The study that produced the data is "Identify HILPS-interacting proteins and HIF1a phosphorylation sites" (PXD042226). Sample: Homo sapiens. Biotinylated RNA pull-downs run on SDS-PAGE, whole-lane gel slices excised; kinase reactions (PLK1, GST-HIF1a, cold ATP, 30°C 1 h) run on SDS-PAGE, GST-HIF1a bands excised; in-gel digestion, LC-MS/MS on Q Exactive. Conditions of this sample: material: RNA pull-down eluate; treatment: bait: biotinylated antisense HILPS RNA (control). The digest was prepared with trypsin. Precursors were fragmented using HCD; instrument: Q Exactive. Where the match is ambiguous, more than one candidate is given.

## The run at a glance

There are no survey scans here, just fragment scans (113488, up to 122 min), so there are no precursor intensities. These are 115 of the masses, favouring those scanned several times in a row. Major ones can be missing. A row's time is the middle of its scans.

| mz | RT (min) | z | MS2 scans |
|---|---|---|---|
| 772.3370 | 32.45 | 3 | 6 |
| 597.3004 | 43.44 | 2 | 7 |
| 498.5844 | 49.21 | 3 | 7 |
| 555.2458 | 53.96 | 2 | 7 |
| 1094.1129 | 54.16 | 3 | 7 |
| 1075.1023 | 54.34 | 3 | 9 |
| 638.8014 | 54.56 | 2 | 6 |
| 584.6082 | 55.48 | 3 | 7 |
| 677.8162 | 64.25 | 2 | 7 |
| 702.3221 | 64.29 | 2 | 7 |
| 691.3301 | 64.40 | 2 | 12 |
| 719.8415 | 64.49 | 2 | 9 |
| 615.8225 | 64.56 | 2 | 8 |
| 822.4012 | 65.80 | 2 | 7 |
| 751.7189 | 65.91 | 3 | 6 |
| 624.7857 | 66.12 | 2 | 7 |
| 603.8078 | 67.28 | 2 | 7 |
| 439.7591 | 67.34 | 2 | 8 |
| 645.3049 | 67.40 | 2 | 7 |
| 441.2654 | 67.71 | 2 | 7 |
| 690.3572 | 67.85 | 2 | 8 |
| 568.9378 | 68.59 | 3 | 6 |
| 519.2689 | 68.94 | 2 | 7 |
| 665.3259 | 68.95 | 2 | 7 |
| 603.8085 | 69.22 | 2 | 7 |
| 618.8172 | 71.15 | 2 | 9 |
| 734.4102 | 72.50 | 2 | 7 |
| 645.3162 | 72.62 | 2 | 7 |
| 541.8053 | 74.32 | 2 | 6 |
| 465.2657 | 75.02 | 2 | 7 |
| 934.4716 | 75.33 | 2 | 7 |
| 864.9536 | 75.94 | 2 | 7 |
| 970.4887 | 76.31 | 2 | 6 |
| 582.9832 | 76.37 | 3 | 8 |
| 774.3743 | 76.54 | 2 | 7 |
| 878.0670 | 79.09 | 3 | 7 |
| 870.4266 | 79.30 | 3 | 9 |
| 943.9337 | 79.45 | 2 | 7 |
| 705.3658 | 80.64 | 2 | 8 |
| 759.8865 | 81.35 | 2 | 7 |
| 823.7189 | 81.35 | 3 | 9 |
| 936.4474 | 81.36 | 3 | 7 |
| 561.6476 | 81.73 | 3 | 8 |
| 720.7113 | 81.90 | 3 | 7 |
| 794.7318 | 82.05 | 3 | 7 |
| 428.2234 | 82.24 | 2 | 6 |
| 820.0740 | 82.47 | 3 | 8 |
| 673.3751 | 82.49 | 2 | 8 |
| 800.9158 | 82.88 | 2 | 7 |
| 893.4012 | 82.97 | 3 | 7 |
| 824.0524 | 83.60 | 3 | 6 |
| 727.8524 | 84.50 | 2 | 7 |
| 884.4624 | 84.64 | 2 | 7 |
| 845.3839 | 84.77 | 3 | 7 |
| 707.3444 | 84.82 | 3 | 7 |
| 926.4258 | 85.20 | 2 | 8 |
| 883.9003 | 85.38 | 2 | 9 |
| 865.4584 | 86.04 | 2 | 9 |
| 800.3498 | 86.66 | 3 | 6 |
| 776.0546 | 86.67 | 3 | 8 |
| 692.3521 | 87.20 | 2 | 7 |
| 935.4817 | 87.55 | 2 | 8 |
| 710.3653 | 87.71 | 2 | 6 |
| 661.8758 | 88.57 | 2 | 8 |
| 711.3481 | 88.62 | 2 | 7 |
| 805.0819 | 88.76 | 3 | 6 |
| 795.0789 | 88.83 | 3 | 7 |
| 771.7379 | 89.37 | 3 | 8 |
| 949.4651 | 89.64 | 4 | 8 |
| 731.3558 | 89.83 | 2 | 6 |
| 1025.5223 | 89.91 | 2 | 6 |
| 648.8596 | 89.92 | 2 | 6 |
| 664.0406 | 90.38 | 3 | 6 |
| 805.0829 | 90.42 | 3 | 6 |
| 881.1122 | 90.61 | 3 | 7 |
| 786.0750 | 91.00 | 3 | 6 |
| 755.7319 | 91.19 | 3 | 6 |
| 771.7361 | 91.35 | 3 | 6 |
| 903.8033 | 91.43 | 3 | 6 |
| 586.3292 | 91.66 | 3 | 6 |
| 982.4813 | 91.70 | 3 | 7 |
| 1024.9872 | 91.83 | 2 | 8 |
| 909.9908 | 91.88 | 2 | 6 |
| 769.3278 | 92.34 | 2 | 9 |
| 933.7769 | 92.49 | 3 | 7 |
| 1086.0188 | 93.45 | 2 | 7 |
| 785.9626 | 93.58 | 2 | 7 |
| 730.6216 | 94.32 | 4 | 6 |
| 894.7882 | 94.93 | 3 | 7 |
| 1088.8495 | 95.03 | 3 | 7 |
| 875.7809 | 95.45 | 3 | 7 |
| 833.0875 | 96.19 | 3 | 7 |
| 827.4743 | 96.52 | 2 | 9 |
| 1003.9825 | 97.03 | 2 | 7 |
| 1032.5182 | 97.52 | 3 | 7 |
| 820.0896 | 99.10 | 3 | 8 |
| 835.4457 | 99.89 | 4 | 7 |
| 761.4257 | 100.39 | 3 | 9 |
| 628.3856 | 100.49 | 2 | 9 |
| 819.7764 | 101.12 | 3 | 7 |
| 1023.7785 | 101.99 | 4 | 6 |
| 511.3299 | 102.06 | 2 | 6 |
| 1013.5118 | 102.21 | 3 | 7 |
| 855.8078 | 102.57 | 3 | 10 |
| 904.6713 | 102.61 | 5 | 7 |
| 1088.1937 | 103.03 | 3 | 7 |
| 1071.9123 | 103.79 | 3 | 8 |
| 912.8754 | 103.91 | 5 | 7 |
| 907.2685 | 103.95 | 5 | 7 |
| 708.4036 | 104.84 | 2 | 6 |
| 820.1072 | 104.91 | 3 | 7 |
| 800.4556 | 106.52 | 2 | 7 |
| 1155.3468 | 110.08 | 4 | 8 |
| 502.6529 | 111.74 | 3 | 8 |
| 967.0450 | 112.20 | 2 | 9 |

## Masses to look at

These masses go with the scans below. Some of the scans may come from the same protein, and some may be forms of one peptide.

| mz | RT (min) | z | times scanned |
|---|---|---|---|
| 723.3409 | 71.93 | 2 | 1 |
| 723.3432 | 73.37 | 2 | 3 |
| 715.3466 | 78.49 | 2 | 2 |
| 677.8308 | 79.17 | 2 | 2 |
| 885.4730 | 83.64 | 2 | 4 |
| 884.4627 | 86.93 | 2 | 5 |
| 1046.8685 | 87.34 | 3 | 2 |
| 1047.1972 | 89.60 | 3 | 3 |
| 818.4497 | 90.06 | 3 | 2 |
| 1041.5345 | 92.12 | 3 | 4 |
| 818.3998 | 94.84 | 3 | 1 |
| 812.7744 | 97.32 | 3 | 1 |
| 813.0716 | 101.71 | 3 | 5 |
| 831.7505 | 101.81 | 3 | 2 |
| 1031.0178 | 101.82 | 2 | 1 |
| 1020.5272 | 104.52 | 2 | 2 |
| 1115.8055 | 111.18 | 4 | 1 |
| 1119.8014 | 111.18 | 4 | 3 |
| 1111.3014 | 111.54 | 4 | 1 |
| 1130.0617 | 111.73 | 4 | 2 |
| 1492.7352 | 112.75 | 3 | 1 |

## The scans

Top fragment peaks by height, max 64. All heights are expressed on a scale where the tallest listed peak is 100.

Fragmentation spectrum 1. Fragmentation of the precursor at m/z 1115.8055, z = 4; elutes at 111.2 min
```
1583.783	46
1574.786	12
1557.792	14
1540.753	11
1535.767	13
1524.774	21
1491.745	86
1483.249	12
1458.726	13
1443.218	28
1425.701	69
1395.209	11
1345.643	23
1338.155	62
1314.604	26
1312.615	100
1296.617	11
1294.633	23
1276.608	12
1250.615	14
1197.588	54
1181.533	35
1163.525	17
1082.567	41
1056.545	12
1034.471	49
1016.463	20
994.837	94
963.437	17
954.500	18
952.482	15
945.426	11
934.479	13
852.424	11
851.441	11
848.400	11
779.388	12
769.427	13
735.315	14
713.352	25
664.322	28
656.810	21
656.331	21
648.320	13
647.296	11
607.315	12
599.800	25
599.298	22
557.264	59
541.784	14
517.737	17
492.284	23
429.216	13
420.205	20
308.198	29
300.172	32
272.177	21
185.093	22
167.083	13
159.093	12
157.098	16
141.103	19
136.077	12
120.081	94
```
What each peak is:
| m/z | ion |
|---|---|
| 120.081 | imm(F) |
| 136.077 | imm(Y) |
| 157.098 | internal PS-28 |
| 159.093 | imm(W) |
| 167.083 | internal PS-18 |
| 185.093 | internal PS |
| 272.177 | a(2) |
| 300.172 | b(2) |
| 308.198 | internal PPL |
| 420.205 | y(3) |
| 429.216 | b(3) |
| 492.284 | internal PSPPL |
| 541.784 | y(9)^2+ |
| 557.264 | y(4) |
| 599.298 | y(10)^2+ |
| 599.800 | y(10)^2+ M+1 |
| 607.315 | internal PPLPSD |
| 647.296 | b(5) |
| 656.331 | y(5) |
| 656.810 | y(11)^2+ |
| 713.352 | y(12)^2+ |
| 769.427 | y(6) |
| 934.479 | y(16)^2+ |
| 945.426 | b(8)-18 |
| 954.500 | y(8) |
| 963.437 | b(8) |
| 994.837 | y(26)^3+ |
| 1016.463 | b(9)-18 |
| 1034.471 | b(9) |
| 1082.567 | y(9) |
| 1163.525 | b(10)-18 |
| 1181.533 | b(10) |
| 1197.588 | y(10) |
| 1276.608 | b(11)-18 |
| 1294.633 | b(11) |
| 1312.615 | y(11) |
| 1338.155 | y(23)^2+ |
| 1425.701 | y(12) |
| 1443.218 | y(25)^2+ |
| 1483.249 | y(26)-17^2+ |
| 1491.745 | y(26)^2+ |
| 1524.774 | y(13) |
| 1574.786 | y(28)-18^2+ |
| 1583.783 | y(28)^2+ |
Proposed sequence: LWESMSTQAFLPSPPLPSDMLTYTELVLDDQGQLVHMNR
Confidence: near certain
Protein: Acetyl-CoA carboxylase 1 (ACACA, Q13085)

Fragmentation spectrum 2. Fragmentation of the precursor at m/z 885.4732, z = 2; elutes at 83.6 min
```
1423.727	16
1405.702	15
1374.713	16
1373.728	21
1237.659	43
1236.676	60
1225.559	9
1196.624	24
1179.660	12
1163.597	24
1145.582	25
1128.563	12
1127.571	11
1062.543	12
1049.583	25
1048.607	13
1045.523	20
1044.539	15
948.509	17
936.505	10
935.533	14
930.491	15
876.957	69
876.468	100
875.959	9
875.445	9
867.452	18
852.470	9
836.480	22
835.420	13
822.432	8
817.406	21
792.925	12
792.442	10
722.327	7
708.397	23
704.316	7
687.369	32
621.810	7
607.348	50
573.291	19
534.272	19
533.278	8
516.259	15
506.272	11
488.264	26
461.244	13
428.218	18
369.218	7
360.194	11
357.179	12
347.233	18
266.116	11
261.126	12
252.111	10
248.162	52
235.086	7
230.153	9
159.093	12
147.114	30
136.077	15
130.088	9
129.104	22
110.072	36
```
What each peak is:
| m/z | ion |
|---|---|
| 110.072 | imm(H) |
| 129.104 | y(1)-18 |
| 130.088 | y(1)-17 |
| 136.077 | imm(Y) |
| 147.114 | y(1) |
| 230.153 | y(2)-18 |
| 248.162 | y(2) |
| 261.126 | internal PY |
| 266.116 | b(3)-18 |
| 347.233 | y(3) |
| 360.194 | internal PYV |
| 461.244 | internal TPYV |
| 516.259 | b(5)-18 |
| 534.272 | b(5) |
| 573.291 | b(11)-18^2+ |
| 607.348 | y(5) |
| 621.810 | b(12)-18^2+ |
| 687.369 | y(12)^2+ |
| 704.316 | b(7)-18 |
| 708.397 | y(6) |
| 722.327 | b(7) |
| 792.442 | y(14)^2+ |
| 817.406 | b(8)-18 |
| 822.432 | y(7) |
| 835.420 | b(8) |
| 876.468 | precursor-18^2+ |
| 876.957 | precursor-17^2+ |
| 930.491 | b(9)-18 |
| 935.533 | y(8) |
| 948.509 | b(9) |
| 1044.539 | b(10)-18 |
| 1045.523 | b(10)-17 |
| 1048.607 | y(9) |
| 1062.543 | b(10) |
| 1145.582 | b(11)-18 |
| 1163.597 | b(11) |
| 1179.660 | y(10) |
| 1236.676 | y(11) |
| 1373.728 | y(12) |
| 1405.702 | b(13)-18 |
| 1423.727 | b(13) |
Proposed sequence: Q(+0.98)GPLHGMLINTPYVTK
Confidence: near certain
Protein: Acetyl-CoA carboxylase 1 (ACACA, Q13085)

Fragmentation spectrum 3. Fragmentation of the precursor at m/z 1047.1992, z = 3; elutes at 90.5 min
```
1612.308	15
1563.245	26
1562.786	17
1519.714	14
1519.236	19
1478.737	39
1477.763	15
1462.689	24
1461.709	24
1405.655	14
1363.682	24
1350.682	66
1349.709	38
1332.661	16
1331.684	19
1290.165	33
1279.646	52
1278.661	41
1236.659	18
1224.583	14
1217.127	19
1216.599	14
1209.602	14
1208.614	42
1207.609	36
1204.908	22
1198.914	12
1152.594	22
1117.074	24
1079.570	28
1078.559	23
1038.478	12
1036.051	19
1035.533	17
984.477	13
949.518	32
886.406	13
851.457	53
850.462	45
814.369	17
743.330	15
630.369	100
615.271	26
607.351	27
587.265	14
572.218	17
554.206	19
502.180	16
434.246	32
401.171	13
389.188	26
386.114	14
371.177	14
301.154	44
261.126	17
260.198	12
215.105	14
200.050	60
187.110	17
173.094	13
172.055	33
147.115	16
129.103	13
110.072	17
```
Relative to scan 2, the neutral mass is about 1369.64 Da heavier. Shared peaks include scan 2's y(1), y(5) and y(11).
What each peak is:
| m/z | ion |
|---|---|
| 110.072 | imm(H) |
| 129.103 | y(1)-18 |
| 147.115 | y(1) |
| 173.094 | b(2) |
| 301.154 | b(3) |
| 389.188 | internal QIM(+15.99) |
| 607.351 | y(5) |
| 949.518 | y(17)^2+ |
| 1035.533 | y(19)^2+ |
| 1117.074 | y(20)^2+ |
| 1152.594 | y(21)^2+ |
| 1207.609 | b(22)-18^2+ |
| 1216.599 | b(22)^2+ |
| 1236.659 | y(11) |
| 1290.165 | y(23)^2+ |
| 1331.684 | y(24)-64^2+ |
| 1363.682 | y(24)^2+ |
Proposed sequence: TAQIM(+15.99)FQAYGDKQ(+0.98)GPLHGMLINTPYVTK
Confidence: likely
Protein: Acetyl-CoA carboxylase 1 (ACACA, Q13085), if the peptide is right

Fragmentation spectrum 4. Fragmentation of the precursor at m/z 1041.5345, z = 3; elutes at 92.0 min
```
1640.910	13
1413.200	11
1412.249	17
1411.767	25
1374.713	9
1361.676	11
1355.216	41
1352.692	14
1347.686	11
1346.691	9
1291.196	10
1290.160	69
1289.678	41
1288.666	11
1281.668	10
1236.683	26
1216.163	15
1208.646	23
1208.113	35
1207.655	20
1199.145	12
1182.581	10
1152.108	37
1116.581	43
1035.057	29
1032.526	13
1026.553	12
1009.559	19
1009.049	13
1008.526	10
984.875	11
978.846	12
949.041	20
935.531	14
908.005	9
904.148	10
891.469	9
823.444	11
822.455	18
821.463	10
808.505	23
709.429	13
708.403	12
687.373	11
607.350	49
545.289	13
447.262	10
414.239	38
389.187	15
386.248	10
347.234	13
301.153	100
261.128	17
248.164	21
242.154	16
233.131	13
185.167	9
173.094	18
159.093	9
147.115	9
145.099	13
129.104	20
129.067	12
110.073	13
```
Compared with scan 2, the neutral mass is about 1352.65 Da heavier. Recurring here: that scan's y(1), y(2), y(3), y(5), y(6), y(8), y(11) and y(12)^2+.
What each peak is:
| m/z | ion |
|---|---|
| 110.073 | imm(H) |
| 129.104 | y(1)-18 |
| 145.099 | a(2) |
| 147.115 | y(1) |
| 173.094 | b(2) |
| 233.131 | internal PY-28 |
| 242.154 | internal QI |
| 248.164 | y(2) |
| 261.128 | internal PY |
| 301.153 | b(3) |
| 347.234 | y(3) |
| 414.239 | b(4) |
| 545.289 | b(5) |
| 607.350 | y(5) |
| 687.373 | y(12)^2+ |
| 708.403 | y(6) |
| 822.455 | y(7) |
| 935.531 | y(8) |
| 949.041 | y(17)^2+ |
| 1026.553 | y(19)-17^2+ |
| 1035.057 | y(19)^2+ |
| 1116.581 | y(20)^2+ |
| 1152.108 | y(21)^2+ |
| 1208.113 | b(22)^2+ |
| 1236.683 | y(11) |
| 1289.678 | y(23)^2+ |
| 1346.691 | y(24)-17^2+ |
| 1355.216 | y(24)^2+ |
| 1640.910 | y(15) |
Proposed sequence: TAQIMFQAYGDKQGPLHGMLINTPYVTK
Confidence: near certain
Protein: Acetyl-CoA carboxylase 1 (ACACA, Q13085)

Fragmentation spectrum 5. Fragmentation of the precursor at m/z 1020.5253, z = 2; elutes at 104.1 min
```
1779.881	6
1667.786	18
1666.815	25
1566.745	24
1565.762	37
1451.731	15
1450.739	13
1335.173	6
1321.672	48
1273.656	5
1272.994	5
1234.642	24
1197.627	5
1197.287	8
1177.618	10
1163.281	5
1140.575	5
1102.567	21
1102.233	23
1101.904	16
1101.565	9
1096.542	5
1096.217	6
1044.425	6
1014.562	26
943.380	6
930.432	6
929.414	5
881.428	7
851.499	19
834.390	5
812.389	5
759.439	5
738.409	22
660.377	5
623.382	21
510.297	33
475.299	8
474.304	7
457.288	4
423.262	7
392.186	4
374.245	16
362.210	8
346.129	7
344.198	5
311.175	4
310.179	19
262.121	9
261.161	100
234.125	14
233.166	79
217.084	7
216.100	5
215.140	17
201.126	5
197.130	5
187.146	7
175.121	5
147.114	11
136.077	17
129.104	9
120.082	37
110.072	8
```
What each peak is:
| m/z | ion |
|---|---|
| 120.082 | imm(F) |
| 129.104 | y(1)-18 |
| 136.077 | imm(Y) |
| 147.114 | y(1) |
| 187.146 | internal LT-28 |
| 197.130 | internal LT-18 |
| 201.126 | internal IS |
| 215.140 | internal LT |
| 217.084 | internal TN(+0.98) |
| 233.166 | a(2) |
| 261.161 | b(2) |
| 310.179 | y(2) |
| 344.198 | internal FLT-18 |
| 346.129 | internal TN(+0.98)E |
| 362.210 | internal FLT |
| 374.245 | b(3) |
| 392.186 | internal YLD |
| 423.262 | y(3) |
| 457.288 | b(4)-18 |
| 475.299 | b(4) |
| 510.297 | y(4) |
| 623.382 | y(5) |
| 738.409 | y(6) |
| 851.499 | y(7) |
| 881.428 | y(15)-18^2+ |
| 1014.562 | y(8) |
| 1177.618 | y(9) |
| 1234.642 | y(10) |
| 1321.672 | y(11) |
| 1450.739 | y(12) |
| 1451.731 | y(12) M+1 |
| 1565.762 | y(13) |
| 1666.815 | y(14) |
| 1779.881 | y(15) |
Proposed sequence: LFLTN(+0.98)ESGYYLDISLYK
Confidence: toss-up
Competing matches: LFITN(+0.98)ESGYYLDISLYK (toss-up)
Protein: Acetyl-CoA carboxylase 1 (ACACA, Q13085) (or a close relative)

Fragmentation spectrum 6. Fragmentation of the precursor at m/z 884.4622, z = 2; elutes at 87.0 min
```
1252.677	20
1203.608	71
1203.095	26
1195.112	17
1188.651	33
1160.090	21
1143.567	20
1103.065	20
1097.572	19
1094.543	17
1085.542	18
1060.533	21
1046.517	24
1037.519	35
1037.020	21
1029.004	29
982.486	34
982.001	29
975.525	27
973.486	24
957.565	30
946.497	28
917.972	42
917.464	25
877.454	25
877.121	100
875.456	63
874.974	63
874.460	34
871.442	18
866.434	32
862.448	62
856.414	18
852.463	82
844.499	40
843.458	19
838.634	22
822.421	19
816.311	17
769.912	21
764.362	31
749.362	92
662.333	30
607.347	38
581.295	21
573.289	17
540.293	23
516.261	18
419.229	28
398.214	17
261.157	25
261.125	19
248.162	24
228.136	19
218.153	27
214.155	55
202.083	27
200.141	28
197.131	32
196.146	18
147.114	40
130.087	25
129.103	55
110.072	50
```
Relative to scan 2, this peptide measures about 2.02 Da lighter. Recurring here: scan 2's y(1), y(2) and y(5). Shifted by that mass: that scan's b(9) to 946.497, b(10) to 1060.533.
What each peak is:
| m/z | ion |
|---|---|
| 110.072 | imm(H) |
| 129.103 | y(1)-18 |
| 130.087 | y(1)-17 |
| 147.114 | y(1) |
| 248.162 | y(2) |
| 516.261 | b(5) |
| 573.289 | b(6) |
| 581.295 | b(11)^2+ |
| 607.347 | y(5) |
| 852.463 | precursor-64^2+ |
| 875.456 | precursor-18^2+ |
| 946.497 | b(9) |
| 1060.533 | b(10) |
| 1143.567 | b(11)-18 |
| 1252.677 | y(11) |
Proposed sequence: (-17.03)-QGPLHGM(+15.99)LINTPYVTK
Confidence: very likely
Protein: Acetyl-CoA carboxylase 1 (ACACA, Q13085)

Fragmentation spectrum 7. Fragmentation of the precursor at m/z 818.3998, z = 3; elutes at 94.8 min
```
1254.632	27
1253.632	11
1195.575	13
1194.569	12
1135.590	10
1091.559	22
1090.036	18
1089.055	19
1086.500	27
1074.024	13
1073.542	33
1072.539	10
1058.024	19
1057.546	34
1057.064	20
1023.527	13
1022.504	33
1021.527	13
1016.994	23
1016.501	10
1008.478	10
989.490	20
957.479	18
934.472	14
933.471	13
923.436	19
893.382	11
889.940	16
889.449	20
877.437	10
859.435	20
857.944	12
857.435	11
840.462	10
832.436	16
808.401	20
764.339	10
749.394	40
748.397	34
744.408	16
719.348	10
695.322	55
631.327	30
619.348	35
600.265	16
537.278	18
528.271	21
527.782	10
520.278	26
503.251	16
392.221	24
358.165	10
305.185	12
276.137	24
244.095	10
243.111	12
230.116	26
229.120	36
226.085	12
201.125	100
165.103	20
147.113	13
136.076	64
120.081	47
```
What each peak is:
| m/z | ion |
|---|---|
| 120.081 | imm(F) |
| 136.076 | imm(Y) |
| 537.278 | b(10)-18^2+ |
| 631.327 | y(5)-64 |
| 695.322 | y(5) |
| 719.348 | b(6) |
| 744.408 | y(6)-64 |
| 808.401 | y(6) |
| 832.436 | b(7) |
| 859.435 | y(7)-64 |
| 889.449 | b(8) |
| 923.436 | y(7) |
| 1022.504 | y(8)-64 |
| 1073.542 | b(10)-18 |
| 1086.500 | y(8) |
| 1091.559 | b(10) |
| 1135.590 | y(9)-64 |
| 1254.632 | b(11) |
Proposed sequence: RFQ(+0.98)AQSLGTTYIYDIPEM(+15.99)FR
Confidence: toss-up
Competing matches: RFQAQ(+0.98)SLGTTYIYDIPEM(+15.99)FR (toss-up)
Protein: Acetyl-CoA carboxylase 1 (ACACA, Q13085), if the peptide is right

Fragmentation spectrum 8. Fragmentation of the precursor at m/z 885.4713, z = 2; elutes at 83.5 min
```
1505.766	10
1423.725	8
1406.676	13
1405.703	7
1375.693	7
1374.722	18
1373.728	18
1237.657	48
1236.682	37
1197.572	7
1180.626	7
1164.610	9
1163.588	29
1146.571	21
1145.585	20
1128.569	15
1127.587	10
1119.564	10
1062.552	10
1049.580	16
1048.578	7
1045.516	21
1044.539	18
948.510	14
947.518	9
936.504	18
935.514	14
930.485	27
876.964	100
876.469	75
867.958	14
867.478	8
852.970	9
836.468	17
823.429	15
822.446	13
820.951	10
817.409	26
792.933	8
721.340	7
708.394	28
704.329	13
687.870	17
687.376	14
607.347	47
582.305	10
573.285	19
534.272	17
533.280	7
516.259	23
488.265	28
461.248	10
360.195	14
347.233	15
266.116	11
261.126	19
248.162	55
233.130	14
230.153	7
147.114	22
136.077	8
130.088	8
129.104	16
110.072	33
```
Same precursor as scan 2 and at about the same time. A modification may sit on another residue here, which would move the fragments between the two sites. The peaks in common include scan 2's b(10), b(11), b(13), y(1), y(2), y(3), y(5) and y(6).
What each peak is:
| m/z | ion |
|---|---|
| 110.072 | imm(H) |
| 129.104 | y(1)-18 |
| 130.088 | y(1)-17 |
| 136.077 | imm(Y) |
| 147.114 | y(1) |
| 230.153 | y(2)-18 |
| 233.130 | internal PY-28 |
| 248.162 | y(2) |
| 261.126 | internal PY |
| 266.116 | b(3)-17 |
| 347.233 | y(3) |
| 360.195 | internal PYV |
| 516.259 | b(5)-17 |
| 533.280 | b(5) |
| 573.285 | b(6)-17 |
| 582.305 | b(11)^2+ |
| 607.347 | y(5) |
| 687.870 | y(12)^2+ |
| 704.329 | b(7)-17 |
| 708.394 | y(6) |
| 721.340 | b(7) |
| 792.933 | y(14)^2+ |
| 817.409 | b(8)-17 |
| 823.429 | y(7) |
| 876.469 | precursor-18^2+ |
| 876.964 | precursor-17^2+ |
| 930.485 | b(9)-17 |
| 936.504 | y(8) |
| 947.518 | b(9) |
| 1044.539 | b(10)-18 |
| 1045.516 | b(10)-17 |
| 1049.580 | y(9) |
| 1062.552 | b(10) |
| 1145.585 | b(11)-18 |
| 1146.571 | b(11)-17 |
| 1163.588 | b(11) |
| 1180.626 | y(10) |
| 1237.657 | y(11) |
| 1374.722 | y(12) |
| 1405.703 | b(13)-18 |
| 1406.676 | b(13)-17 |
| 1423.725 | b(13) |
| 1505.766 | b(14)-17 |
Proposed sequence: QGPLHGMLIN(+0.98)TPYVTK
Confidence: near certain
Protein: Acetyl-CoA carboxylase 1 (ACACA, Q13085)

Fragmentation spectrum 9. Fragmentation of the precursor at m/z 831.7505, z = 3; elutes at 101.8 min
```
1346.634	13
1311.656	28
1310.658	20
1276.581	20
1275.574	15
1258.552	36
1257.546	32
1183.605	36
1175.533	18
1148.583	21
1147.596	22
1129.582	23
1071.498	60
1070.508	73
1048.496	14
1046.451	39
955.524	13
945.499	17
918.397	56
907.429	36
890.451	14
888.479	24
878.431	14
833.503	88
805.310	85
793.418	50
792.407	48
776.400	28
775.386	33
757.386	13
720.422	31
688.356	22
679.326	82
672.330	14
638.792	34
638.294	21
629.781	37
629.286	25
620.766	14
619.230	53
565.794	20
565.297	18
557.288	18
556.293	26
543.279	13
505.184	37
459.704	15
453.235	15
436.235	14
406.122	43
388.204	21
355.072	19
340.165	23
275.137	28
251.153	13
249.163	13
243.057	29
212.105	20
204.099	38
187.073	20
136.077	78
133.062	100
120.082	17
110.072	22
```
What each peak is:
| m/z | ion |
|---|---|
| 120.082 | imm(F) |
| 136.077 | imm(Y) |
| 340.165 | y(5)^2+ |
| 388.204 | b(6)^2+ |
| 436.235 | b(7)-17^2+ |
| 453.235 | y(3) |
| 543.279 | b(4)-17 |
| 565.297 | b(10)-18^2+ |
| 565.794 | b(10)-17^2+ |
| 679.326 | y(5) |
| 688.356 | b(5) |
| 757.386 | b(6)-18 |
| 775.386 | b(6) |
| 792.407 | y(6) |
| 888.479 | b(7) |
| 907.429 | y(7) |
| 945.499 | b(8) |
| 1070.508 | y(8) |
| 1129.582 | b(10)-18 |
| 1147.596 | b(10) |
| 1183.605 | y(9) |
| 1310.658 | b(11) |
| 1311.656 | b(11) M+1 |
| 1346.634 | y(10) |
Proposed sequence: (+57.02)-RFQAQSLGTTYIYDIPEMFR
Confidence: toss-up
Protein: Acetyl-CoA carboxylase 1 (ACACA, Q13085), if the peptide is right

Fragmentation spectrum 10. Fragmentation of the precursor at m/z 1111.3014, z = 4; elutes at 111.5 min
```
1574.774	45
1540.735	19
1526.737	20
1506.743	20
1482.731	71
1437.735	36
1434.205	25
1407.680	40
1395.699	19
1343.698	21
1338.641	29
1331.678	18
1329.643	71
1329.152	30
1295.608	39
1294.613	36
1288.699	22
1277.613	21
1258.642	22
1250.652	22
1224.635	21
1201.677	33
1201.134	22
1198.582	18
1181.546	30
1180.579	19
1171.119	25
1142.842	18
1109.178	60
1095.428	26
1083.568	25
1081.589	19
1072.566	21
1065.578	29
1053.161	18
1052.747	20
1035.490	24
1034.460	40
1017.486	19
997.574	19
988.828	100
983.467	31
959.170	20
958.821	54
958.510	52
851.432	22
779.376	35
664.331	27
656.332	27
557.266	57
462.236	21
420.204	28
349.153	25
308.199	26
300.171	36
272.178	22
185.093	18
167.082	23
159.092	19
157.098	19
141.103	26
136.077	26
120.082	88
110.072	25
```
What each peak is:
| m/z | ion |
|---|---|
| 110.072 | imm(H) |
| 120.082 | imm(F) |
| 136.077 | imm(Y) |
| 157.098 | internal PS-28 |
| 159.092 | imm(W) |
| 167.082 | internal PS-18 |
| 185.093 | internal PS |
| 272.178 | a(2) |
| 300.171 | b(2) |
| 308.199 | internal PPL |
| 420.204 | y(3) |
| 557.266 | y(4) |
| 656.332 | y(5) |
| 988.828 | y(26)^3+ |
| 1034.460 | b(9) |
| 1181.546 | b(10) |
| 1294.613 | b(11) |
| 1295.608 | b(11) M+1 |
| 1329.152 | y(23)^2+ |
| 1329.643 | y(23)^2+ M+1 |
| 1338.641 | y(36)^3+ |
| 1407.680 | y(12) |
| 1434.205 | y(25)^2+ |
| 1482.731 | y(26)^2+ |
| 1506.743 | y(13) |
| 1574.774 | y(28)^2+ |
Proposed sequence: LWESMSTQAFLPSPPLPSDMLTYTELVLDD(-18.01)QGQLVHMNR
Confidence: long shot
Competing matches: LWESMSTQAFLPSPPLPSDMLTYTELVLD(-18.01)DQGQLVHMNR (long shot)
Protein: Acetyl-CoA carboxylase 1 (ACACA, Q13085), if the peptide is right

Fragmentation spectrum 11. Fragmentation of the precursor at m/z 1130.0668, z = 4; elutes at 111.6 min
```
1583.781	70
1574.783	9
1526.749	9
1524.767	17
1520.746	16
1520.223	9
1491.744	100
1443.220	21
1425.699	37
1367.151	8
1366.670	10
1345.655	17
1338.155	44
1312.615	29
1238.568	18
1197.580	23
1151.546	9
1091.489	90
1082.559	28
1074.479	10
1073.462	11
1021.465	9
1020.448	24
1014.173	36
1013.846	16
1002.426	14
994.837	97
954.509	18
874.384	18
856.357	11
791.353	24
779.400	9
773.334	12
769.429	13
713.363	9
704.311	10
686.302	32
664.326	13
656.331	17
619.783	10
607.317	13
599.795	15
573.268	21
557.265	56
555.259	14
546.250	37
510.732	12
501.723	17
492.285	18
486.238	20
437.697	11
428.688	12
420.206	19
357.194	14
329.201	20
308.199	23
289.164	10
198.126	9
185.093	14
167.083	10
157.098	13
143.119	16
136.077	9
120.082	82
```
What each peak is:
| m/z | ion |
|---|---|
| 120.082 | imm(F) |
| 136.077 | imm(Y) |
| 143.119 | a(1) |
| 157.098 | internal PS-28 |
| 167.083 | internal PS-18 |
| 185.093 | internal PS |
| 289.164 | y(2) |
| 308.199 | internal PPL |
| 329.201 | a(2) |
| 357.194 | b(2) |
| 420.206 | y(3) |
| 486.238 | b(3) |
| 492.285 | internal PSPPL |
| 555.259 | b(4)-18 |
| 557.265 | y(4) |
| 573.268 | b(4) |
| 607.317 | internal PPLPSD |
| 656.331 | y(5) |
| 686.302 | b(5)-18 |
| 704.311 | b(5) |
| 713.363 | y(12)^2+ |
| 769.429 | y(6) |
| 773.334 | b(6)-18 |
| 791.353 | b(6) |
| 874.384 | b(7)-18 |
| 954.509 | y(8) |
| 994.837 | y(26)^3+ |
| 1020.448 | b(8) |
| 1082.559 | y(9) |
| 1091.489 | b(9) |
| 1197.580 | y(10) |
| 1238.568 | b(10) |
| 1312.615 | y(11) |
| 1338.155 | y(23)^2+ |
| 1425.699 | y(12) |
| 1443.220 | y(25)^2+ |
| 1491.744 | y(26)^2+ |
| 1524.767 | y(13) |
| 1526.749 | y(27)-17^2+ |
| 1574.783 | y(28)-18^2+ |
| 1583.781 | y(28)^2+ |
Proposed sequence: (+57.02)-LWESMSTQAFLPSPPLPSDMLTYTELVLDDQGQLVHMNR
Confidence: long shot
Protein: Acetyl-CoA carboxylase 1 (ACACA, Q13085), if the peptide is right

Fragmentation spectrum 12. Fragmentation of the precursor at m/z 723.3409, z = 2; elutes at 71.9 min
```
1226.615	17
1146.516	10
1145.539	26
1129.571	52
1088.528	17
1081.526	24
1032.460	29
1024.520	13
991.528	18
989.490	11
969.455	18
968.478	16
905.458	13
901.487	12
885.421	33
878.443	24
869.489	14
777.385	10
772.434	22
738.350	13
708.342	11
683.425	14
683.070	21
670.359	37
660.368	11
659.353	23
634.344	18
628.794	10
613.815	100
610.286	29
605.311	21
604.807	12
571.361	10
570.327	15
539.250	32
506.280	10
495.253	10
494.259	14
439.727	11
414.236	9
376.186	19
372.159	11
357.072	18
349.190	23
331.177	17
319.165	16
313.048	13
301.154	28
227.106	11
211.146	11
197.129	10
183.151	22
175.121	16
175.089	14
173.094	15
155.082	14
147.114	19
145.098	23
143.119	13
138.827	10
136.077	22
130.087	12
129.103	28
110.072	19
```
Compared with scan 4, this peptide measures about 1676.91 Da lighter. Shared peaks include that scan's b(2), b(3), b(4) and y(1).
What each peak is:
| m/z | ion |
|---|---|
| 129.103 | y(1)-18 |
| 130.087 | y(1)-17 |
| 136.077 | imm(Y) |
| 145.098 | a(2) |
| 147.114 | y(1) |
| 155.082 | b(2)-18 |
| 173.094 | b(2) |
| 301.154 | b(3) |
| 319.165 | y(2) |
| 376.186 | y(3) |
| 414.236 | b(4) |
| 539.250 | y(4) |
| 610.286 | y(5) |
| 628.794 | y(10)-17^2+ |
| 708.342 | b(6) |
| 738.350 | y(6) |
| 885.421 | y(7) |
| 1032.460 | y(8) |
| 1145.539 | y(9) |
Proposed sequence: TAQIM(+15.99)FQAYGD(+57.02)K
Confidence: very likely
Protein: Acetyl-CoA carboxylase 1 (ACACA, Q13085)

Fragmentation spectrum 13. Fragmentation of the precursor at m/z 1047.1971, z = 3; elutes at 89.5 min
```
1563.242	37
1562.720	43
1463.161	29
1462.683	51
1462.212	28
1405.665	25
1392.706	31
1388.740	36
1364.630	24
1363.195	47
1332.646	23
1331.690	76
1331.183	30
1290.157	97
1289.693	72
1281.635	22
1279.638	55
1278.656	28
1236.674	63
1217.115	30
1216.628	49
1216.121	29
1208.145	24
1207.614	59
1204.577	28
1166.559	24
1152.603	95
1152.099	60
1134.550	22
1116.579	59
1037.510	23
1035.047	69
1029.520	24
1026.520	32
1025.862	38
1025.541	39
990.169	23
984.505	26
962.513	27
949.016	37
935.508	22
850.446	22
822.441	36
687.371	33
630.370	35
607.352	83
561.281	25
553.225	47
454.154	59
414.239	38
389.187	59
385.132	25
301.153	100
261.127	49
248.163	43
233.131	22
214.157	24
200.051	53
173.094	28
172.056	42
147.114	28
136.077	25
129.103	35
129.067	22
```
Relative to scan 4, this peptide measures about 16.99 Da heavier. Shared peaks include scan 4's y(2), y(5), y(7), y(11), y(12)^2+, y(19)^2+, y(20)^2+ and y(21)^2+.
What each peak is:
| m/z | ion |
|---|---|
| 129.103 | y(1)-18 |
| 136.077 | imm(Y) |
| 147.114 | y(1) |
| 173.094 | b(2) |
| 248.163 | y(2) |
| 301.153 | b(3) |
| 389.187 | internal QIM(+15.99) |
| 414.239 | b(4) |
| 561.281 | b(5) |
| 607.352 | y(5) |
| 687.371 | y(12)^2+ |
| 822.441 | y(7) |
| 935.508 | y(8) |
| 949.016 | y(17)^2+ |
| 1025.862 | precursor-64^3+ |
| 1026.520 | y(19)-17^2+ |
| 1035.047 | y(19)^2+ |
| 1116.579 | y(20)^2+ |
| 1152.099 | y(21)^2+ |
| 1152.603 | y(21)^2+ M+1 |
| 1207.614 | y(22)-18^2+ |
| 1216.628 | y(22)^2+ |
| 1236.674 | y(11) |
| 1281.635 | y(23)-17^2+ |
| 1290.157 | y(23)^2+ |
Proposed sequence: TAQIM(+15.99)FQ(+0.98)AYGDKQGPLHGMLINTPYVTK
Confidence: very likely
Competing matches: TAQIM(+15.99)FQAYGDKQGPLHGMLINTPYVTK picked at isotope +1 (long shot)
Protein: Acetyl-CoA carboxylase 1 (ACACA, Q13085)

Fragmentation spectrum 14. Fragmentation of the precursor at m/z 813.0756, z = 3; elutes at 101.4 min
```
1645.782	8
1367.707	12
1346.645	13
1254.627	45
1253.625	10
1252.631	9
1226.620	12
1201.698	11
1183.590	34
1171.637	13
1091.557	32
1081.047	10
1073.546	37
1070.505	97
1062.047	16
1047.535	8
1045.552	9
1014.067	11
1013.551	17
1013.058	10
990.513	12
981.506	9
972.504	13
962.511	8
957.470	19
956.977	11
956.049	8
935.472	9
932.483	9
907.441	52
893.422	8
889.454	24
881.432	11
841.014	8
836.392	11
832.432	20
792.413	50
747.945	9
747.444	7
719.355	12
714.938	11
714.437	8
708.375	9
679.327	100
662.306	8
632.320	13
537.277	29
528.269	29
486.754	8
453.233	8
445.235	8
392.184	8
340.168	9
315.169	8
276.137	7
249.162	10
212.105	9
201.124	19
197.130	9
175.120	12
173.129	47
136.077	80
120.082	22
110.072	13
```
What each peak is:
| m/z | ion |
|---|---|
| 120.082 | imm(F) |
| 136.077 | imm(Y) |
| 173.129 | internal SL-28 |
| 175.120 | y(1) |
| 201.124 | internal SL |
| 340.168 | y(5)^2+ |
| 392.184 | internal IYD |
| 445.235 | b(8)^2+ |
| 453.233 | y(3) |
| 486.754 | b(9)-18^2+ |
| 537.277 | b(10)-18^2+ |
| 632.320 | b(5) |
| 662.306 | y(5)-17 |
| 679.327 | y(5) |
| 719.355 | b(6) |
| 792.413 | y(6) |
| 832.432 | b(7) |
| 889.454 | b(8) |
| 907.441 | y(7) |
| 962.511 | a(9) |
| 972.504 | b(9)-18 |
| 990.513 | b(9) |
| 1070.505 | y(8) |
| 1073.546 | b(10)-18 |
| 1091.557 | b(10) |
| 1183.590 | y(9) |
| 1226.620 | a(11) |
| 1254.627 | b(11) |
| 1346.645 | y(10) |
| 1367.707 | b(12) |
| 1645.782 | b(14) |
Proposed sequence: RFQ(+0.98)AQSLGTTYIYDIPEMFR
Confidence: toss-up
Competing matches: RFQAQ(+0.98)SLGTTYIYDIPEMFR (toss-up)
Protein: Acetyl-CoA carboxylase 1 (ACACA, Q13085)

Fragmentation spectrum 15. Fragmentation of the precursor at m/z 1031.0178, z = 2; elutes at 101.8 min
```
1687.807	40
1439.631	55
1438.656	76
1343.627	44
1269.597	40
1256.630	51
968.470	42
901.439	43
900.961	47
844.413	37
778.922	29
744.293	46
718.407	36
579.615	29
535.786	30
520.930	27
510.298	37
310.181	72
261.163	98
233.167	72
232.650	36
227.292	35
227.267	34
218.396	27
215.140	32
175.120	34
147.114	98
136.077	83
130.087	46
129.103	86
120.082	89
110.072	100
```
What each peak is:
| m/z | ion |
|---|---|
| 120.082 | imm(F) |
| 129.103 | y(1)-18 |
| 130.087 | y(1)-17 |
| 136.077 | imm(Y) |
| 147.114 | y(1) |
| 215.140 | internal LT |
| 233.167 | a(2) |
| 261.163 | b(2) |
| 310.181 | y(2) |
| 510.298 | y(4) |
| 844.413 | y(14)^2+ |
| 900.961 | y(15)^2+ |
| 1256.630 | y(10) |
| 1438.656 | b(12) |
| 1687.807 | y(14) |
Proposed sequence: LFLTNESGYYLDISLYK with a sodium ion in place of a proton (+21.982 Da); the site is not settled
Confidence: toss-up
Competing matches: LFITNESGYYLDISLYK, carrying a sodium ion in place of a proton (+21.982 Da) at an undetermined site (toss-up)
Protein: Acetyl-CoA carboxylase 1 (ACACA, Q13085) (or a close relative)

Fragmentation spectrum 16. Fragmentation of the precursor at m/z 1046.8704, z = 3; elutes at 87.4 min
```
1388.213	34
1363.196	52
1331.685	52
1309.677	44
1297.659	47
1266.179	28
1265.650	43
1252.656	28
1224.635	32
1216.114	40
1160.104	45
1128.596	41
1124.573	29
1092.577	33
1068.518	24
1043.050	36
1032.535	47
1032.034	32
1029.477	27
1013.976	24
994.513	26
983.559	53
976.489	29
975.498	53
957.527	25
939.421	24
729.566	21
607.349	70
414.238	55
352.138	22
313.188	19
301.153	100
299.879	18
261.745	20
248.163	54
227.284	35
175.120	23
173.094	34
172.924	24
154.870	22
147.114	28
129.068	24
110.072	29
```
Relative to scan 13, the neutral mass is about 0.98 Da lighter. The peaks in common include scan 13's b(2), b(3), b(4), y(1), y(2) and y(5).
What each peak is:
| m/z | ion |
|---|---|
| 110.072 | imm(H) |
| 147.114 | y(1) |
| 173.094 | b(2) |
| 248.163 | y(2) |
| 301.153 | b(3) |
| 313.188 | internal AQI |
| 414.238 | b(4) |
| 607.349 | y(5) |
| 1043.050 | y(19)^2+ |
| 1124.573 | y(20)^2+ |
| 1160.104 | y(21)^2+ |
| 1216.114 | b(22)^2+ |
| 1252.656 | y(11) |
| 1297.659 | y(23)^2+ |
| 1363.196 | y(24)^2+ |
Proposed sequence: TAQIMFQAYGDKQGPLHGM(+15.99)LINTPYVTK
Confidence: very likely
Protein: Acetyl-CoA carboxylase 1 (ACACA, Q13085)

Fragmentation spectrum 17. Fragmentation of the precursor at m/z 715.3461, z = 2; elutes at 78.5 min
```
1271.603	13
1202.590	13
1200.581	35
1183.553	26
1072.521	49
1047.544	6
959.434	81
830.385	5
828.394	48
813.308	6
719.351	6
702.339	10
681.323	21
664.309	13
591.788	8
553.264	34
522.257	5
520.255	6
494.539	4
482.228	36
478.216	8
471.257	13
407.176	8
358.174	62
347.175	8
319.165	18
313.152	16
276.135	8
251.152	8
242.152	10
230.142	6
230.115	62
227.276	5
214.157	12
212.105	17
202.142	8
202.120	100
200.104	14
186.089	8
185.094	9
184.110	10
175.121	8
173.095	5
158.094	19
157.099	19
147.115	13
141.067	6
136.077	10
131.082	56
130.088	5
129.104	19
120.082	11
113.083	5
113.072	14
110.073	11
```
What each peak is:
| m/z | ion |
|---|---|
| 120.082 | imm(F) |
| 129.104 | y(1)-18 |
| 130.088 | y(1)-17 |
| 131.082 | a(1) |
| 136.077 | imm(Y) |
| 147.115 | y(1) |
| 200.104 | internal AQ |
| 202.120 | a(2) |
| 212.105 | b(2)-18 |
| 214.157 | internal QI-28 |
| 230.115 | b(2) |
| 242.152 | internal QI |
| 276.135 | internal FQ |
| 319.165 | y(3) |
| 347.175 | internal FQA |
| 358.174 | b(3) |
| 407.176 | internal MFQ |
| 471.257 | b(4) |
| 478.216 | internal MFQA |
| 482.228 | y(4) |
| 553.264 | y(5) |
| 591.788 | y(10)-18^2+ |
| 681.323 | y(6) |
| 828.394 | y(7) |
| 959.434 | y(8) |
| 1072.521 | y(9) |
| 1183.553 | y(10)-17 |
| 1200.581 | y(10) |
| 1271.603 | y(11) |
Proposed sequence: (+57.02)-TAQIMFQAYGDK
Confidence: very likely
Protein: Acetyl-CoA carboxylase 1 (ACACA, Q13085)

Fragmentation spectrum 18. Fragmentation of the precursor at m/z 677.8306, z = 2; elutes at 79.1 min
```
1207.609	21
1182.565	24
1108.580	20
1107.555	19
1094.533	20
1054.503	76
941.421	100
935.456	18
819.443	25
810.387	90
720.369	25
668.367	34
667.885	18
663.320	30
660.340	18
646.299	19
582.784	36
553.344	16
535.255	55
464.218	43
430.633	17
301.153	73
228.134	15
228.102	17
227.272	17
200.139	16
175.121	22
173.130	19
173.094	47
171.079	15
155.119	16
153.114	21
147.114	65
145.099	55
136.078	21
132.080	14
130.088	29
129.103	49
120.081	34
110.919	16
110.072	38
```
Relative to scan 12, this peptide measures about 91.02 Da lighter. Shared peaks include scan 12's b(2), b(3) and y(1). Moved by the same mass: scan 12's y(8) to 941.421.
What each peak is:
| m/z | ion |
|---|---|
| 120.081 | imm(F) |
| 129.103 | y(1)-18 |
| 130.088 | y(1)-17 |
| 136.078 | imm(Y) |
| 145.099 | a(2) |
| 147.114 | y(1) |
| 173.094 | b(2) |
| 301.153 | b(3) |
| 464.218 | y(4) |
| 535.255 | y(5) |
| 582.784 | y(10)-18^2+ |
| 646.299 | y(6)-17 |
| 663.320 | y(6) |
| 810.387 | y(7) |
| 941.421 | y(8) |
| 1054.503 | b(9) |
| 1182.565 | y(10) |
Proposed sequence: TAQIMFQAYGD(-18.01)K
Confidence: very likely
Protein: Acetyl-CoA carboxylase 1 (ACACA, Q13085)

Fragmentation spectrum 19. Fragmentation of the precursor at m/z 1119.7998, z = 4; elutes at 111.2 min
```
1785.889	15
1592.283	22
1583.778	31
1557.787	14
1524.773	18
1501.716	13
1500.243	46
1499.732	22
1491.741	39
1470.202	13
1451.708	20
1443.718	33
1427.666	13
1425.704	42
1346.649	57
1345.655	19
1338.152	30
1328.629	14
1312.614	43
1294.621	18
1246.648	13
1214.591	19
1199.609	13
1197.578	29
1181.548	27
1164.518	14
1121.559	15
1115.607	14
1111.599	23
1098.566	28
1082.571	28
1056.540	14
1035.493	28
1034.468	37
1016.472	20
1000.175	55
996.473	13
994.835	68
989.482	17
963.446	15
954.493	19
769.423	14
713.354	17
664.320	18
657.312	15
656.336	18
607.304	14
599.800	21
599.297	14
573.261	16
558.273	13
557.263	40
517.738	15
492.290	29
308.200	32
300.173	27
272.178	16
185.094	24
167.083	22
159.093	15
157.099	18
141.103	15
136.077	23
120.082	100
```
Against scan 1, this peptide measures about 15.98 Da heavier. Recurring here: scan 1's y(8), y(9), y(10), y(10)^2+, y(11), y(12), y(12)^2+ and y(13). Moved by the same mass, divided by the ion's charge: scan 1's y(26)^2+ to 1499.732, y(26)^3+ to 1000.175.
What each peak is:
| m/z | ion |
|---|---|
| 120.082 | imm(F) |
| 136.077 | imm(Y) |
| 157.099 | internal PS-28 |
| 159.093 | imm(W) |
| 167.083 | internal PS-18 |
| 185.094 | internal PS |
| 272.178 | a(2) |
| 300.173 | b(2) |
| 308.200 | internal PPL |
| 557.263 | y(4) |
| 599.297 | y(10)^2+ |
| 656.336 | y(5) |
| 713.354 | y(12)^2+ |
| 769.423 | y(6) |
| 954.493 | y(8) |
| 963.446 | b(8) |
| 1000.175 | y(26)^3+ |
| 1016.472 | b(9)-18 |
| 1034.468 | b(9) |
| 1082.571 | y(9) |
| 1164.518 | b(10)-17 |
| 1181.548 | b(10) |
| 1197.578 | y(10) |
| 1214.591 | y(32)^3+ |
| 1294.621 | b(11) |
| 1312.614 | y(11) |
| 1425.704 | y(12) |
| 1499.732 | y(26)^2+ |
| 1500.243 | y(26)^2+ M+1 |
| 1524.773 | y(13) |
| 1785.889 | b(16) |
Proposed sequence: LWESMSTQAFLPSPPLPSDM(+15.99)LTYTELVLDDQGQLVHMNR
Confidence: very likely
Protein: Acetyl-CoA carboxylase 1 (ACACA, Q13085)

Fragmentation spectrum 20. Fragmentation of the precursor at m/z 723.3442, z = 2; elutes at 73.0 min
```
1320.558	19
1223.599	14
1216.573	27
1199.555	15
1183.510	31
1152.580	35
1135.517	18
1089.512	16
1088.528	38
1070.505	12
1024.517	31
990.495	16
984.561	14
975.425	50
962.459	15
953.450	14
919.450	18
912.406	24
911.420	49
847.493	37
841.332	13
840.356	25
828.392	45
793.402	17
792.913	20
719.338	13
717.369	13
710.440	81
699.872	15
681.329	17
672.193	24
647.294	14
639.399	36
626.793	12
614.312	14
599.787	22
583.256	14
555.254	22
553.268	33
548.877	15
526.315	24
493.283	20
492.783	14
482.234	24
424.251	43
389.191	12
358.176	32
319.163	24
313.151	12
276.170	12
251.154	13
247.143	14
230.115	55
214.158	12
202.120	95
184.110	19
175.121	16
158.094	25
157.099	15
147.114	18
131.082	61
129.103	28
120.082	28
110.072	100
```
What each peak is:
| m/z | ion |
|---|---|
| 120.082 | imm(F) |
| 129.103 | y(1)-18 |
| 131.082 | a(1) |
| 147.114 | y(1) |
| 202.120 | a(2) |
| 230.115 | b(2) |
| 319.163 | y(3) |
| 358.176 | b(3) |
| 389.191 | internal QIM(+15.99) |
| 482.234 | y(4) |
| 553.268 | y(5) |
| 599.787 | y(10)-18^2+ |
| 681.329 | y(6) |
| 828.392 | y(7) |
| 975.425 | y(8) |
| 1024.517 | y(9)-64 |
| 1070.505 | y(9)-18 |
| 1088.528 | y(9) |
| 1152.580 | y(10)-64 |
| 1199.555 | y(10)-17 |
| 1216.573 | y(10) |
Proposed sequence: (+57.02)-TAQIM(+15.99)FQAYGDK
Confidence: toss-up
Protein: Acetyl-CoA carboxylase 1 (ACACA, Q13085), if the peptide is right

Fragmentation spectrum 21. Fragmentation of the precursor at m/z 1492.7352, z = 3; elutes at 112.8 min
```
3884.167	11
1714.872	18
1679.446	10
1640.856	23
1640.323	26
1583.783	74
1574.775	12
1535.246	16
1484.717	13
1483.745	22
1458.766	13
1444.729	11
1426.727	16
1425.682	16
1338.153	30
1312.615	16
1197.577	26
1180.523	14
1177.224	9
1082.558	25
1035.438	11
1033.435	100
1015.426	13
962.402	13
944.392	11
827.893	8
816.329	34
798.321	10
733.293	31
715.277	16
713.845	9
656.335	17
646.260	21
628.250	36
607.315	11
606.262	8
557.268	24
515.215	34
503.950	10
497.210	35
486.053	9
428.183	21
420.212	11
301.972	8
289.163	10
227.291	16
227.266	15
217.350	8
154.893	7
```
Same neutral mass as scan 19, at another charge, but 2 min later. A modification may sit on another residue here, which would move the fragments between the two sites. Recurring here: scan 19's y(4), y(5), y(9), y(10), y(11) and y(12).
What each peak is:
| m/z | ion |
|---|---|
| 289.163 | y(2) |
| 420.212 | y(3) |
| 557.268 | y(4) |
| 607.315 | internal PPLPSD |
| 656.335 | y(5) |
| 962.402 | b(8)-17 |
| 1033.435 | b(9)-17 |
| 1082.558 | y(9) |
| 1180.523 | b(10)-17 |
| 1197.577 | y(10) |
| 1312.615 | y(11) |
| 1338.153 | y(23)^2+ |
| 1425.682 | y(12) |
| 1535.246 | y(27)^2+ |
| 1574.775 | y(28)-18^2+ |
| 1583.783 | y(28)^2+ |
| 1640.323 | y(29)^2+ |
Proposed sequence: LWESM(+15.99)STQAFLPSPPLPSDMLTYTELVLDDQGQLVHMNR
Confidence: very likely
Protein: Acetyl-CoA carboxylase 1 (ACACA, Q13085)

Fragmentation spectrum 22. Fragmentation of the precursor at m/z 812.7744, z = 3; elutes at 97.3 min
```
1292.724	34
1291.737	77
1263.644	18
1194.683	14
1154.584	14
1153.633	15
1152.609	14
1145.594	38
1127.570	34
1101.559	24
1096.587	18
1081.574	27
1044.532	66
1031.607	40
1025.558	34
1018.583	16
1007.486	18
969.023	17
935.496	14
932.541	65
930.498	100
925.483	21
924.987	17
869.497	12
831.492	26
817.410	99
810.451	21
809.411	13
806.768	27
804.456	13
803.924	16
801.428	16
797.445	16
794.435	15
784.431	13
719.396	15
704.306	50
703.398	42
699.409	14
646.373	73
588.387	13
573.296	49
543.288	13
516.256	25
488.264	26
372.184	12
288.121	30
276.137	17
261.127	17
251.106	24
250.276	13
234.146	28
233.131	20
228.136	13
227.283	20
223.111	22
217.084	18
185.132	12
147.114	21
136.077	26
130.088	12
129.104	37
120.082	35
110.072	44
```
What each peak is:
| m/z | ion |
|---|---|
| 110.072 | imm(H) |
| 129.104 | y(1)-18 |
| 130.088 | y(1)-17 |
| 136.077 | imm(Y) |
| 147.114 | y(1) |
| 228.136 | internal IN |
| 233.131 | internal PY-28 |
| 234.146 | y(2) |
| 261.127 | internal PY |
| 488.264 | a(5) |
| 516.256 | b(5) |
| 573.296 | b(11)^2+ |
| 646.373 | y(11)^2+ |
| 703.398 | y(6) |
| 704.306 | b(7) |
| 806.768 | precursor-18^3+ |
| 810.451 | y(14)^2+ |
| 817.410 | b(8) |
| 831.492 | y(7) |
| 924.987 | b(17)^2+ |
| 925.483 | b(17)^2+ M+1 |
| 930.498 | b(9) |
| 932.541 | y(8) |
| 1031.607 | y(9) |
| 1044.532 | b(10) |
| 1127.570 | b(11)-18 |
| 1145.594 | b(11) |
| 1194.683 | y(10) |
| 1291.737 | y(11) |
Proposed sequence: (-17.03)-QGPLHGMLINTPYVTKDLLQSK
Confidence: near certain
Protein: Acetyl-CoA carboxylase 1 (ACACA, Q13085)

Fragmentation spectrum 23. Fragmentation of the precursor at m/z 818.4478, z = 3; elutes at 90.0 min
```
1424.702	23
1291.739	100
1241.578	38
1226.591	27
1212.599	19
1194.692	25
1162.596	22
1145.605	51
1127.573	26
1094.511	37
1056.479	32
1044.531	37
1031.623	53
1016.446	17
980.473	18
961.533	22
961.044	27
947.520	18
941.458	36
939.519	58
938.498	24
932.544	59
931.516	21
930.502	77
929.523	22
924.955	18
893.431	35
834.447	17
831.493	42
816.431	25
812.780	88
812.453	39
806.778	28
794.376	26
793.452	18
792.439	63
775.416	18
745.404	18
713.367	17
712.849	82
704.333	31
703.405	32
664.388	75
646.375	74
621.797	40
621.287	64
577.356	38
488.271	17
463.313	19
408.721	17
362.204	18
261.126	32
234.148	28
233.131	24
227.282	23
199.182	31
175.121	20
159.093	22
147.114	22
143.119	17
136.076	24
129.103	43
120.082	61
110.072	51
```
Against scan 22, the neutral mass is about 17.02 Da heavier. Recurring here: that scan's y(2), y(6), y(7), y(8), y(9), y(10), y(11) and y(11)^2+. Shifted by that mass: that scan's b(8) to 834.447, b(9) to 947.520, b(11) to 1162.596.
What each peak is:
| m/z | ion |
|---|---|
| 110.072 | imm(H) |
| 129.103 | y(1)-18 |
| 136.076 | imm(Y) |
| 147.114 | y(1) |
| 233.131 | internal PY-28 |
| 234.148 | y(2) |
| 261.126 | internal PY |
| 362.204 | y(3) |
| 408.721 | b(8)-18^2+ |
| 646.375 | y(11)^2+ |
| 703.405 | y(6) |
| 704.333 | b(7)-17 |
| 745.404 | y(13)-17^2+ |
| 812.453 | precursor-18^3+ |
| 812.780 | precursor-17^3+ |
| 816.431 | b(8)-18 |
| 831.493 | y(7) |
| 834.447 | b(8) |
| 929.523 | b(9)-18 |
| 930.502 | b(9)-17 |
| 932.544 | y(8) |
| 947.520 | b(9) |
| 961.044 | y(17)^2+ |
| 1031.623 | y(9) |
| 1044.531 | b(10)-17 |
| 1145.605 | b(21)-17^2+ |
| 1162.596 | b(11) |
| 1194.692 | y(10) |
| 1291.739 | y(11) |
Proposed sequence: QGPLHGMLINTPYVTKDLLQSK
Confidence: near certain
Protein: Acetyl-CoA carboxylase 1 (ACACA, Q13085)

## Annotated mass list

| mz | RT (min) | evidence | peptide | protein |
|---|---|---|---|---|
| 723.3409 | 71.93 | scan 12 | TAQIM(+15.99)FQAYGD(+57.02)K | ACACA |
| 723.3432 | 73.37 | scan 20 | (+57.02)-TAQIM(+15.99)FQAYGDK (only a guess) | ACACA, if the peptide is right |
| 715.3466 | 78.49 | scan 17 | (+57.02)-TAQIMFQAYGDK | ACACA |
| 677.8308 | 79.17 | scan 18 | TAQIMFQAYGD(-18.01)K | ACACA |
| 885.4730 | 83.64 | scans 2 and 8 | Q(+0.98)GPLHGMLINTPYVTK | ACACA |
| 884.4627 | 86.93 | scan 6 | (-17.03)-QGPLHGM(+15.99)LINTPYVTK | ACACA |
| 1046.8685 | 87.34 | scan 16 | TAQIMFQAYGDKQGPLHGM(+15.99)LINTPYVTK | ACACA |
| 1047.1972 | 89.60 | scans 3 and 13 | TAQIM(+15.99)FQ(+0.98)AYGDKQGPLHGMLINTPYVTK | ACACA |
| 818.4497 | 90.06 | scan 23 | QGPLHGMLINTPYVTKDLLQSK | ACACA |
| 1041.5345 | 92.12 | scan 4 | TAQIMFQAYGDKQGPLHGMLINTPYVTK | ACACA |
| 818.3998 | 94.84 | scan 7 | RFQ(+0.98)AQSLGTTYIYDIPEM(+15.99)FR (only a guess) | ACACA, if the peptide is right |
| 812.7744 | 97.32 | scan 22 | (-17.03)-QGPLHGMLINTPYVTKDLLQSK | ACACA |
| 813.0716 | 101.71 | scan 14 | RFQ(+0.98)AQSLGTTYIYDIPEMFR (site uncertain) | ACACA |
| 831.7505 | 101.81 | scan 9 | (+57.02)-RFQAQSLGTTYIYDIPEMFR (only a guess) | ACACA, if the peptide is right |
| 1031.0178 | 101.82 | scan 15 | LFLTNESGYYLDISLYK plus a sodium ion in place of a proton (+21.982 Da), site not determined (I or L uncertain) | ACACA (or a close relative) |
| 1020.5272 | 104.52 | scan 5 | LFLTN(+0.98)ESGYYLDISLYK (I or L uncertain) | ACACA (or a close relative) |
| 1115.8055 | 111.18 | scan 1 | LWESMSTQAFLPSPPLPSDMLTYTELVLDDQGQLVHMNR | ACACA |
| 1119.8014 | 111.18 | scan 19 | LWESMSTQAFLPSPPLPSDM(+15.99)LTYTELVLDDQGQLVHMNR | ACACA |
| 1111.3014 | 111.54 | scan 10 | LWESMSTQAFLPSPPLPSDMLTYTELVLDD(-18.01)QGQLVHMNR (only a guess) | ACACA, if the peptide is right |
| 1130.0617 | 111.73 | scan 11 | (+57.02)-LWESMSTQAFLPSPPLPSDMLTYTELVLDDQGQLVHMNR (only a guess) | ACACA, if the peptide is right |
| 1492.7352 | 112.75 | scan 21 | LWESM(+15.99)STQAFLPSPPLPSDMLTYTELVLDDQGQLVHMNR | ACACA |

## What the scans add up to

- Scans 1, 2, 4, 5, 6, 8, 12, 13, 14, 15, 16, 17, 18, 19, 21, 22 and 23: 7 peptides of Acetyl-CoA carboxylase 1 (ACACA, Q13085). These scans cover residues 1530-1546, 1553-1606 and 1612-1650 of its 2346 residues. 1 of the peptides could also come from a close relative. Scans 3, 7, 9, 10, 11 and 20 may belong here too.